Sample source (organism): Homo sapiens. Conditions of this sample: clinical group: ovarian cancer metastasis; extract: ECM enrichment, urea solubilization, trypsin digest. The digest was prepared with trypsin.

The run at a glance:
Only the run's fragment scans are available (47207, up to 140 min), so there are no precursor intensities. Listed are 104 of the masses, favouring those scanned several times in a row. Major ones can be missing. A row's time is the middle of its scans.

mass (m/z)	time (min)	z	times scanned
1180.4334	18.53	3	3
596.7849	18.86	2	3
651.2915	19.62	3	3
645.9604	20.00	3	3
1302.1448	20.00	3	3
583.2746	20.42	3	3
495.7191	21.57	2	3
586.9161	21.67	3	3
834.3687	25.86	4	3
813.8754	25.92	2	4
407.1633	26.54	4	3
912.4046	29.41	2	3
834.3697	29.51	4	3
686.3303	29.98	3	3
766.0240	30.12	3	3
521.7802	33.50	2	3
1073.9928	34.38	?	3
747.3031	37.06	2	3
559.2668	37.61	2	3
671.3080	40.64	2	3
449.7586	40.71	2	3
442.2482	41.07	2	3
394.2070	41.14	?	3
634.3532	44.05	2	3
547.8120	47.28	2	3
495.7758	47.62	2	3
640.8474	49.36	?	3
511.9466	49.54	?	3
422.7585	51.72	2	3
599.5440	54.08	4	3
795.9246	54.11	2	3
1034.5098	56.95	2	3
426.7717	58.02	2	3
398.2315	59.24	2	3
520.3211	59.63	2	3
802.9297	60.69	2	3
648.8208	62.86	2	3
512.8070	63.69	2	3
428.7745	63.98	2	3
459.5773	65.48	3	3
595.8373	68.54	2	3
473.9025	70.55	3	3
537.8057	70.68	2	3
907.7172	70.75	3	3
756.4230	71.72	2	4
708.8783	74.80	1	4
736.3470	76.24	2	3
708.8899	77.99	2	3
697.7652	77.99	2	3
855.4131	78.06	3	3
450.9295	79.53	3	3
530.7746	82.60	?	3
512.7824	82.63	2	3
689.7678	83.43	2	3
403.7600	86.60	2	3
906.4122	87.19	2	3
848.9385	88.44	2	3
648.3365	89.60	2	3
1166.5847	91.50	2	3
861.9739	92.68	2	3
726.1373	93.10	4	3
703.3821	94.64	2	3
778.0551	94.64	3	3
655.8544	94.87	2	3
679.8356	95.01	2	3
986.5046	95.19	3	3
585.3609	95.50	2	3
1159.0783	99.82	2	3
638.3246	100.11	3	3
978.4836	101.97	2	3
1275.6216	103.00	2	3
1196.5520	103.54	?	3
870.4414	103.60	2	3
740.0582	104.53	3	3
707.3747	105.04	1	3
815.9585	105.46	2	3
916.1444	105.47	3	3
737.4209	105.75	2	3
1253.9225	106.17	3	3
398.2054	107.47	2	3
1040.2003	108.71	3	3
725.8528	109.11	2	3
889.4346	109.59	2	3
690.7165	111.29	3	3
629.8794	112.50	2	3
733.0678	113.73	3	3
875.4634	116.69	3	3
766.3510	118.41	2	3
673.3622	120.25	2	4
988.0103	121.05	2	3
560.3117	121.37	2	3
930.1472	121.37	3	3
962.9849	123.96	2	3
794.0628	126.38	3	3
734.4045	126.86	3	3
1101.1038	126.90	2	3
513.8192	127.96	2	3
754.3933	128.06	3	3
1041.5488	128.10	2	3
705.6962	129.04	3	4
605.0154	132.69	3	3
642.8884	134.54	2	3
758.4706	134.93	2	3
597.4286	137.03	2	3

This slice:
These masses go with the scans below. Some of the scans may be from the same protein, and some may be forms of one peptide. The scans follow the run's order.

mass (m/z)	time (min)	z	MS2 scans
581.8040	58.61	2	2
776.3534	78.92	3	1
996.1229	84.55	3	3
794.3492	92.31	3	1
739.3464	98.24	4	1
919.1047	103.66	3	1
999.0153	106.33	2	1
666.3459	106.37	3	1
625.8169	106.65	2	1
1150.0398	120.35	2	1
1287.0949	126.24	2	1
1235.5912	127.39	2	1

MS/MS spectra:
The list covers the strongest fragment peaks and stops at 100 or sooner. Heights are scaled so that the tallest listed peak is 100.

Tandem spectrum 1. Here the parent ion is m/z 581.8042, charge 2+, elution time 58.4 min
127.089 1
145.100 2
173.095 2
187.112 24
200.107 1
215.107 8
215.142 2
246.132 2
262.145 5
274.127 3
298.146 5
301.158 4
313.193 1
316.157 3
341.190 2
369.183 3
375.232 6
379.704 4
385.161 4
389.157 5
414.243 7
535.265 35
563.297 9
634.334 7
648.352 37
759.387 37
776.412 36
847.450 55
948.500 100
Plausible peptides:
- N[+0.9840]VTAQIC[+57.0215]IDK: 60%
- NVTAQIC[+57.0215]IDK selected as M+1: 30%
Source protein: Collagen alpha-1(VI) chain (COL6A1, P12109)
Annotated peaks (best match): 145.100 internal TA-CO; 173.095 internal TA; 187.112 a2; 200.107 internal AQ; 215.107 b2; 246.132 internal IC[+57.0215]-CO; 262.145 y2; 274.127 internal IC[+57.0215]; 298.146 b3-H2O; 301.158 internal TAQ; 313.193 internal AQI; 316.157 b3; 369.183 b4-H2O; 375.232 y3; 379.704 y6-H2O²⁺; 389.157 internal C[+57.0215]ID; 414.243 internal TAQI; 535.265 y4; 648.352 y5; 759.387 y6-NH3; 776.412 y6; 847.450 y7; 948.500 y8

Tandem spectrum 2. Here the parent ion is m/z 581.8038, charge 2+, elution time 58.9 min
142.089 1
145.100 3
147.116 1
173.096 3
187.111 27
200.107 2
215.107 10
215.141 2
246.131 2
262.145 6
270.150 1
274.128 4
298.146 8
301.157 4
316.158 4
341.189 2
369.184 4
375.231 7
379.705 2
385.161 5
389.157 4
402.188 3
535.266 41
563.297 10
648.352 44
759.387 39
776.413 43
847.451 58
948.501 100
Plausible peptides:
- N[+0.9840]VTAQIC[+57.0215]IDK: 55%
- NVTAQIC[+57.0215]IDK selected as M+1: 35%
Source protein: Collagen alpha-1(VI) chain (COL6A1, P12109)
Annotated peaks (best match): 145.100 internal TA-CO; 147.116 y1; 173.096 internal TA; 187.111 a2; 200.107 internal AQ; 215.107 b2; 246.131 internal IC[+57.0215]-CO; 262.145 y2; 274.128 internal IC[+57.0215]; 298.146 b3-H2O; 301.157 internal TAQ; 316.158 b3; 369.184 b4-H2O; 375.231 y3; 379.705 y6-H2O²⁺; 389.157 internal C[+57.0215]ID; 402.188 internal QIC[+57.0215]; 535.266 y4; 648.352 y5; 759.387 y6-NH3; 776.413 y6; 847.451 y7; 948.501 y8

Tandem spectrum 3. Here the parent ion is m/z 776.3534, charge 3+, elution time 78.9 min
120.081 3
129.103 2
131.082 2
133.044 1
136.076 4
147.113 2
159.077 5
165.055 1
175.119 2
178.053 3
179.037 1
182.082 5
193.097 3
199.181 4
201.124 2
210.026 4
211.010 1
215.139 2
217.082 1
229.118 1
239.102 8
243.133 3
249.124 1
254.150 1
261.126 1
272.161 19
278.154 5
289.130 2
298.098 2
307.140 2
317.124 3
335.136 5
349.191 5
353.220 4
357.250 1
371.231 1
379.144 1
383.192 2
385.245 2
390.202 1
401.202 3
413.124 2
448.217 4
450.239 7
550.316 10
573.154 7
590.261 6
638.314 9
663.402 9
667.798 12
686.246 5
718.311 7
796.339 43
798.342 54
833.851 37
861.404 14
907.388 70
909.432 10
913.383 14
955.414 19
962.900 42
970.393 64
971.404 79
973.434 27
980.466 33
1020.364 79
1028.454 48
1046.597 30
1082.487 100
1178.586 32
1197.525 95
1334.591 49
Plausible peptides:
- SALLEFAC[+57.0215]THNLGN[+0.9840]C[+57.0215]STTAMK: 99%
Source protein: Leucyl-cystinyl aminopeptidase (LNPEP, Q9UIQ6)
Annotated peaks: 120.081 immonium F; 129.103 y1-H2O; 131.082 a2; 133.044 immonium C(cam); 147.113 y1; 159.077 b2; 215.139 internal LE-CO; 243.133 internal LE; 254.150 b3-H2O; 261.126 y2-NH3; 272.161 b3; 278.154 y2; 349.191 y3; 357.250 a4; 379.144 internal FAC[+57.0215]; 385.245 b4; 390.202 internal LEF; 450.239 y4; 590.261 y11-H2O²⁺; 638.314 y6; 667.798 y12²⁺; 718.311 y13²⁺; 798.342 y7; 833.851 y15²⁺; 907.388 y16²⁺; 913.383 y8; 962.900 y17-H2O²⁺; 970.393 y9; 1028.454 y18²⁺; 1197.525 y11; 1334.591 y12

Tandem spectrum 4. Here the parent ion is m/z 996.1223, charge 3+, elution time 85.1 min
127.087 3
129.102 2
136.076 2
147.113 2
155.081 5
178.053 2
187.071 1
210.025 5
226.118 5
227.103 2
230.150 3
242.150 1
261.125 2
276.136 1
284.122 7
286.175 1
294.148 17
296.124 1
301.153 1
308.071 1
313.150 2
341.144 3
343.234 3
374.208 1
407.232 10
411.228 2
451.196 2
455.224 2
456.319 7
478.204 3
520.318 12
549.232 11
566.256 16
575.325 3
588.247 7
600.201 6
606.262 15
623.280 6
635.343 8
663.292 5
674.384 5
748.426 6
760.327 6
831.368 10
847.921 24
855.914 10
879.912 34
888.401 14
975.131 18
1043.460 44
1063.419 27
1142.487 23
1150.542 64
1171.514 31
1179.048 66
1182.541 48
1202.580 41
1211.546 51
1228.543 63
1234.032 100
Plausible peptides:
- GPEGPQGP[+15.9949]P[+15.9949]GHQGPP[+15.9949]GPDEC[+57.0215]EILDIIM[+15.9949]K: 65%
Source protein: Collagen alpha-1(VI) chain (COL6A1, P12109), if the peptide is right
Annotated peaks: 127.087 a2; 129.102 y1-H2O; 147.113 y1; 155.081 b2; 187.071 internal EG; 226.118 internal PQ; 227.103 internal PE; 230.150 y2-CH4SO; 261.125 internal IM[+15.9949]; 276.136 y2-H2O; 284.122 b3; 294.148 y2; 313.150 a4; 341.144 b4; 343.234 y3-CH4SO; 374.208 internal IIM[+15.9949]; 407.232 y3; 456.319 y4-CH4SO; 520.318 y4; 549.232 b6-NH3; 566.256 b6; 606.262 b7-NH3; 623.280 b7; 635.343 y5; 663.292 b14²⁺; 748.426 y6; 847.921 y15-CH4SO²⁺; 879.912 y15²⁺; 888.401 b10-H2O; 1043.460 b11; 1063.419 b21²⁺; 1150.542 y21-CH4SO²⁺; 1171.514 b12; 1182.541 y21²⁺; 1228.543 b13; 1234.032 b24²⁺

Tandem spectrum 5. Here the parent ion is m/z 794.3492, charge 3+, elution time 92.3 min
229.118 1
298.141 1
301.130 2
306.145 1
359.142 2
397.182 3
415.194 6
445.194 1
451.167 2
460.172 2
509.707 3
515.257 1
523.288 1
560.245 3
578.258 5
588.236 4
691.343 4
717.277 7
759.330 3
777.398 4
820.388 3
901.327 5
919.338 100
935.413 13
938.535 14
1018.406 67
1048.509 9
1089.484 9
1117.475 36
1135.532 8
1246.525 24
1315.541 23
Plausible peptides:
- RDDSNESDVVESLDEIYHTGT: 99%
Source protein: Lon protease homolog, mitochondrial (LONP1, P36776)
Annotated peaks: 229.118 internal VE; 301.130 internal YH; 359.142 b6²⁺; 397.182 y4-H2O; 415.194 y4; 445.194 internal ESLD; 451.167 b8-H2O²⁺; 460.172 b8²⁺; 509.707 b9²⁺; 515.257 internal IYHT; 560.245 y5-H2O; 578.258 y5; 588.236 b5; 691.343 y6; 717.277 b6; 820.388 y7; 901.327 b8-H2O; 919.338 b8; 935.413 y8; 1018.406 b9; 1048.509 y9; 1089.484 a10; 1117.475 b10; 1135.532 y10; 1246.525 b11; 1315.541 b12-H2O

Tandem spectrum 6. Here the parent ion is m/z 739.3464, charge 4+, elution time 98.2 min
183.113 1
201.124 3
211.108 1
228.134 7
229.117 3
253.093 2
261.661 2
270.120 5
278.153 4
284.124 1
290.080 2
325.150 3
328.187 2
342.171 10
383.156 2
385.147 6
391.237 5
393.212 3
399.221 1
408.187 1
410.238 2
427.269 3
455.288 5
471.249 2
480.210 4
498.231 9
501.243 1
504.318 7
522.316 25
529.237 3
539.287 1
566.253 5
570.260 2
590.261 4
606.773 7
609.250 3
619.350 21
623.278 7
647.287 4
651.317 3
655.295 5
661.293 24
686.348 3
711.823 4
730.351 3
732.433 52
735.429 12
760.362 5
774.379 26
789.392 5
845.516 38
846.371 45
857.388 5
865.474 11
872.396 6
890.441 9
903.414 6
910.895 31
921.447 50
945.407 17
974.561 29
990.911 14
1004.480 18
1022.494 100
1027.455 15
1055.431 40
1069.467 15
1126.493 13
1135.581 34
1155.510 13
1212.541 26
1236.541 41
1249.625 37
Plausible peptides:
- GPEGPQGPP[+15.9949]GHQGPP[+15.9949]GPDEC[+57.0215]EILDIIMK: 65%
Source protein: Collagen alpha-1(VI) chain (COL6A1, P12109), if the peptide is right
Annotated peaks: 183.113 internal PP[+15.9949]-CO; 201.124 internal LD-CO; 211.108 internal PP[+15.9949]; 229.117 internal LD; 278.153 y2; 284.124 b3; 290.080 internal EC[+57.0215]; 325.150 internal GPP[+15.9949]G; 383.156 internal P[+15.9949]GPD; 391.237 y3; 455.288 internal ILDI; 471.249 internal EILD; 480.210 internal PP[+15.9949]GPD; 504.318 y4; 566.253 b6; 590.261 internal PP[+15.9949]GHQG; 606.773 b13²⁺; 609.250 internal PP[+15.9949]GPDE; 619.350 y5; 623.278 b7; 655.295 b14²⁺; 711.823 b15²⁺; 732.433 y6; 845.516 y7; 846.371 b18²⁺; 872.396 b10-H2O; 910.895 b19²⁺; 974.561 y8; 990.911 b20²⁺; 1027.455 b11; 1055.431 b21²⁺; 1155.510 b12; 1212.541 b13

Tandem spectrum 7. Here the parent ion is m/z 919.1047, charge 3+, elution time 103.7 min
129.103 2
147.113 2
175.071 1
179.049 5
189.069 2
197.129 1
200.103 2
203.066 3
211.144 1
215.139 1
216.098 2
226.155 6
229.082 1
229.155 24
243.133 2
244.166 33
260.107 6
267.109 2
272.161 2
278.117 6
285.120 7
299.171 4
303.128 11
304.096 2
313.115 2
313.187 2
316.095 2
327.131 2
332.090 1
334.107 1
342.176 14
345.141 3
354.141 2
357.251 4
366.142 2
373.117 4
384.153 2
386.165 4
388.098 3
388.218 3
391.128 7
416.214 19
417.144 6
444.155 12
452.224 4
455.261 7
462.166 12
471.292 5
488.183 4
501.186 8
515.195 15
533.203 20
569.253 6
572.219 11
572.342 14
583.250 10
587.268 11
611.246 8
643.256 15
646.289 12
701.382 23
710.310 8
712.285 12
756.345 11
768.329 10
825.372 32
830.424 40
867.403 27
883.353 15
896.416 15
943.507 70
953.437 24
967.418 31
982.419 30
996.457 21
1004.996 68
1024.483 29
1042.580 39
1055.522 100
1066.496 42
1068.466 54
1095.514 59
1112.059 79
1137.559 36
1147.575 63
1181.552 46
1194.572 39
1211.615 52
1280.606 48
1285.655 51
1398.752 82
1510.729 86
Plausible peptides:
- SDMGAALTGAESHELQDVLEETNIPK: 99%
Source protein: Lon protease homolog, mitochondrial (LONP1, P36776)
Annotated peaks: 129.103 y1-H2O; 147.113 y1; 175.071 a2; 189.069 internal MG; 197.129 internal LT-H2O; 200.103 internal GAA; 203.066 b2; 211.144 internal IP; 215.139 internal LT; 216.098 internal TN; 226.155 y2-H2O; 243.133 internal EL; 244.166 y2; 260.107 internal MGA; 267.109 internal HE; 272.161 internal LTG; 304.096 internal DMG; 313.187 internal GAAL; 316.095 b3-H2O; 327.131 internal ETN-H2O; 334.107 b3; 345.141 internal ETN; 354.141 internal ESH; 357.251 y3; 373.117 b4-H2O; 391.128 b4; 444.155 b5-H2O; 462.166 b5; 471.292 y4; 515.195 b6-H2O; 533.203 b6; 572.342 y5; 646.289 b7; 701.382 y6; 830.424 y7; 943.507 y8; 1004.996 y18²⁺; 1042.580 y9; 1055.522 y19²⁺; 1112.059 y20²⁺; 1147.575 y21²⁺; 1211.615 y23²⁺; 1285.655 y11; 1398.752 y12

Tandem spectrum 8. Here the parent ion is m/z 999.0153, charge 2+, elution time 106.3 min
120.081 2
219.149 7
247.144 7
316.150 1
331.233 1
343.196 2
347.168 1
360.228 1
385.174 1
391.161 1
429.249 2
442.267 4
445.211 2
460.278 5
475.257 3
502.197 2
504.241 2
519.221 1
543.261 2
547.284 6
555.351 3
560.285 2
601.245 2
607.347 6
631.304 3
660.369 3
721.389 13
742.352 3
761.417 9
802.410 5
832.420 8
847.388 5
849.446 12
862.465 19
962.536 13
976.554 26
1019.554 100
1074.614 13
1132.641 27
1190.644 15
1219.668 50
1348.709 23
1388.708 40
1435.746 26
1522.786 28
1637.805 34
Plausible peptides:
- FVLDSSESIGLQNFEIAK: 99%
Source protein: Collagen alpha-1(VI) chain (COL6A1, P12109)
Annotated peaks: 120.081 immonium F; 219.149 a2; 247.144 b2; 316.150 internal LDS; 331.233 y3; 360.228 b3; 391.161 internal NFE; 442.267 y4-H2O; 460.278 y4; 475.257 b4; 504.241 internal NFEI; 519.221 internal QNFE; 607.347 y5; 631.304 b6-H2O; 721.389 y6; 832.420 y7-NH3; 847.388 b8-H2O; 849.446 y7; 962.536 y8; 1019.554 y9; 1132.641 y10; 1219.668 y11; 1348.709 y12; 1435.746 y13; 1522.786 y14; 1637.805 y15

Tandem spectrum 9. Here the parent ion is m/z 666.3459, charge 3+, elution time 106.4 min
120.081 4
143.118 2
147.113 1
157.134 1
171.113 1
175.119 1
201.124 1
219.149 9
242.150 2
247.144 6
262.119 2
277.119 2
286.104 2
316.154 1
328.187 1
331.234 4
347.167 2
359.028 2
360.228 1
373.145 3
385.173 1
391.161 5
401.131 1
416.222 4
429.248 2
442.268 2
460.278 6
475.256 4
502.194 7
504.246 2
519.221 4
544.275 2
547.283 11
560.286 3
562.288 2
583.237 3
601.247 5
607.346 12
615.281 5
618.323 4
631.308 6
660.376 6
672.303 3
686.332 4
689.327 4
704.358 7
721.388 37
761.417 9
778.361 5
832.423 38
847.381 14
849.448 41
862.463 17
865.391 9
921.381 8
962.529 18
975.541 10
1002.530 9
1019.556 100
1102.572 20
The same neutral mass as scan 8, in a different charge state and at about the same time. Shared peaks include scan 8's b4, y3, y4, y5, y6, y7, y8 and y9.
Plausible peptides:
- FVLDSSESIGLQNFEIAK: 99%
Source protein: Collagen alpha-1(VI) chain (COL6A1, P12109)
Annotated peaks: 120.081 immonium F; 143.118 internal IG-CO; 147.113 y1; 171.113 internal IG; 201.124 y2-NH3; 219.149 a2; 242.150 internal LQ; 247.144 b2; 262.119 internal NF; 277.119 internal FE; 316.154 internal LDS; 328.187 internal VLD; 331.234 y3; 360.228 b3; 373.145 internal NFE-H2O; 391.161 internal NFE; 416.222 y7-H2O²⁺; 442.268 y4-H2O; 460.278 y4; 475.256 b4; 504.246 internal NFEI; 519.221 internal QNFE; 544.275 b5-H2O; 562.288 b5; 607.346 y5; 631.308 b6-H2O; 704.358 y6-NH3; 721.388 y6; 778.361 b7; 832.423 y7-NH3; 847.381 b8-H2O; 849.448 y7; 865.391 b8; 962.529 y8; 1002.530 y9-NH3; 1019.556 y9

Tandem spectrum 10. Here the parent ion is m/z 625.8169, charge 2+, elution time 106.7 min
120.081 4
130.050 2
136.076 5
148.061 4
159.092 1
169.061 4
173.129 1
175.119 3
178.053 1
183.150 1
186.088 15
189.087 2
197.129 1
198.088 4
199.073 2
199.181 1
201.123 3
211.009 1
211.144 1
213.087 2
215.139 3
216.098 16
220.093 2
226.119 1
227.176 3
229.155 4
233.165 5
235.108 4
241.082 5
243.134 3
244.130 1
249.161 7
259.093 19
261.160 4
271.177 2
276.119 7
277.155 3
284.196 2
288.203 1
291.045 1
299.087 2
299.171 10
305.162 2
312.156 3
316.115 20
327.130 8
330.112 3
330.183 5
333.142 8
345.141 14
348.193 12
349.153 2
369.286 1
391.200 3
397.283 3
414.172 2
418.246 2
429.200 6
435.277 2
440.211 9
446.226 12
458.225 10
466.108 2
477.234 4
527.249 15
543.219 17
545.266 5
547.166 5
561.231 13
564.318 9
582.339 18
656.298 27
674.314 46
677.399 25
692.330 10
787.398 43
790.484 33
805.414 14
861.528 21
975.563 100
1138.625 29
Plausible peptides:
- NTEISFILGQE: 99%
Source protein: Fatty acid-binding protein, adipocyte (FABP4, P15090)
Annotated peaks: 120.081 immonium F; 130.050 y1-H2O; 148.061 y1; 198.088 b2-H2O; 199.073 b2-NH3; 216.098 b2; 259.093 y2-NH3; 276.119 y2; 284.196 internal ILG; 299.171 internal LGQ; 316.115 y3-NH3; 327.130 b3-H2O; 330.183 internal ISF-H2O; 333.142 y3; 345.141 b3; 348.193 internal ISF; 429.200 y4-NH3; 440.211 b4-H2O; 446.226 y4; 458.225 b4; 477.234 internal EISF; 527.249 b5-H2O; 545.266 b5; 674.314 b6-H2O; 692.330 b6; 787.398 b7-H2O; 805.414 b7

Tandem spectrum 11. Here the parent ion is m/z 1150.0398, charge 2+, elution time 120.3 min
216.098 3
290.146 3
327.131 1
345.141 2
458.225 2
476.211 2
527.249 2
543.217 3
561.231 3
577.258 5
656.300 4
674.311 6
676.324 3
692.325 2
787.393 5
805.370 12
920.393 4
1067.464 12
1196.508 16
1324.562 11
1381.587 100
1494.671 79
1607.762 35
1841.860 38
Relative to scan 10, this peptide measures about 1048.45 Da heavier. Recurring here: scan 10's b2, b3, b4 and b6. Moved by the same mass: that scan's y1 to 1196.508 (y10 here), y2 to 1324.562 (y11 here), y3 to 1381.587 (y12 here).
Plausible peptides:
- NTEISFILGQEFDEVTADDR: 99%
Source protein: Fatty acid-binding protein, adipocyte (FABP4, P15090)
Annotated peaks: 216.098 b2; 290.146 y2; 327.131 b3-H2O; 345.141 b3; 458.225 b4; 476.211 y4; 527.249 b5-H2O; 577.258 y5; 674.311 b6-H2O; 676.324 y6; 692.325 b6; 787.393 b7-H2O; 805.370 y7; 920.393 y8; 1067.464 y9; 1196.508 y10; 1324.562 y11; 1381.587 y12; 1607.762 y14; 1841.860 y16

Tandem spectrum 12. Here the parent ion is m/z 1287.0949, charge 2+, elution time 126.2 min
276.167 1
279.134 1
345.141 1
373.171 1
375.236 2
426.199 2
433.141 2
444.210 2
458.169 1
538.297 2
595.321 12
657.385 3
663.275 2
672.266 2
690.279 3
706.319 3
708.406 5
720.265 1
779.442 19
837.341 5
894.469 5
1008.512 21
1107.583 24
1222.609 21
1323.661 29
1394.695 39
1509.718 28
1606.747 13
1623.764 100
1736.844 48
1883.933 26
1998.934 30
Plausible peptides:
- SAVDAMDFINDATDVNDALGYVTR: 99%
Source protein: Collagen alpha-1(VI) chain (COL6A1, P12109)
Annotated peaks: 276.167 y2; 373.171 b4; 375.236 y3; 426.199 b5-H2O; 433.141 internal DAMD; 444.210 b5; 538.297 y4; 595.321 y5; 672.266 b7-H2O; 690.279 b7; 708.406 y6; 779.442 y7; 837.341 b8; 894.469 y8; 1008.512 y9; 1107.583 y10; 1222.609 y11; 1323.661 y12; 1394.695 y13; 1509.718 y14; 1606.747 y15-NH3; 1623.764 y15; 1736.844 y16; 1883.933 y17; 1998.934 y18

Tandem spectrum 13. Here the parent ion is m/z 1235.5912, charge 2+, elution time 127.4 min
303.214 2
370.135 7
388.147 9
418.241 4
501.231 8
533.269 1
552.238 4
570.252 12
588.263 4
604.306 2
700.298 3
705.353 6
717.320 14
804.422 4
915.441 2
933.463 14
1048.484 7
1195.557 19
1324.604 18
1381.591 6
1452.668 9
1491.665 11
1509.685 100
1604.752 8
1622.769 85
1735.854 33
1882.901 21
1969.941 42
Plausible peptides:
- [+43.0058]-NTEISFILGQEFDEVTADDRK: 85%
Source protein: Fatty acid-binding protein, adipocyte (FABP4, P15090)
Annotated peaks: 303.214 y2; 370.135 b3-H2O; 388.147 b3; 418.241 y3; 501.231 b4; 533.269 y4; 570.252 b5-H2O; 588.263 b5; 604.306 y5; 705.353 y6; 717.320 b6-H2O; 804.422 y7; 933.463 y8; 1048.484 y9; 1195.557 y10; 1324.604 y11; 1452.668 y12; 1491.665 y13-H2O; 1509.685 y13; 1604.752 y14-H2O; 1622.769 y14; 1735.854 y15; 1969.941 y17

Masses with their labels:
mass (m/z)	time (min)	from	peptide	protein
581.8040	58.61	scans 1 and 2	N[+0.9840]VTAQIC[+57.0215]IDK (uncertain)	COL6A1
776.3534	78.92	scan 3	SALLEFAC[+57.0215]THNLGN[+0.9840]C[+57.0215]STTAMK	LNPEP
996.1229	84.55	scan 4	GPEGPQGP[+15.9949]P[+15.9949]GHQGPP[+15.9949]GPDEC[+57.0215]EILDIIM[+15.9949]K (uncertain)	COL6A1, if the peptide is right
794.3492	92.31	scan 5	RDDSNESDVVESLDEIYHTGT	LONP1
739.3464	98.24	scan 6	GPEGPQGPP[+15.9949]GHQGPP[+15.9949]GPDEC[+57.0215]EILDIIMK (uncertain)	COL6A1, if the peptide is right
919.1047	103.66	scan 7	SDMGAALTGAESHELQDVLEETNIPK	LONP1
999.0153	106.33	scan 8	FVLDSSESIGLQNFEIAK	COL6A1
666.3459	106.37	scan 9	FVLDSSESIGLQNFEIAK	COL6A1
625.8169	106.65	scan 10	NTEISFILGQE	FABP4
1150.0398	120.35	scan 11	NTEISFILGQEFDEVTADDR	FABP4
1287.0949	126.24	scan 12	SAVDAMDFINDATDVNDALGYVTR	COL6A1
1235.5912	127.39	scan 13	[+43.0058]-NTEISFILGQEFDEVTADDRK	FABP4

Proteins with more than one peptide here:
- Scans 1, 2, 8, 9 and 12: 3 peptides of Collagen alpha-1(VI) chain (COL6A1, P12109). These scans cover residues 618-635, 804-813 and 902-925 of its 1028 residues. Scans 4 and 6 may belong here too.
- Scans 5 and 7: 2 peptides of Lon protease homolog, mitochondrial (LONP1, P36776). These scans cover residues 170-190 and 332-357 of its 959 residues.
- Scans 10, 11 and 13: 3 peptides of Fatty acid-binding protein, adipocyte (FABP4, P15090). These scans cover residues 60-80 of its 132 residues.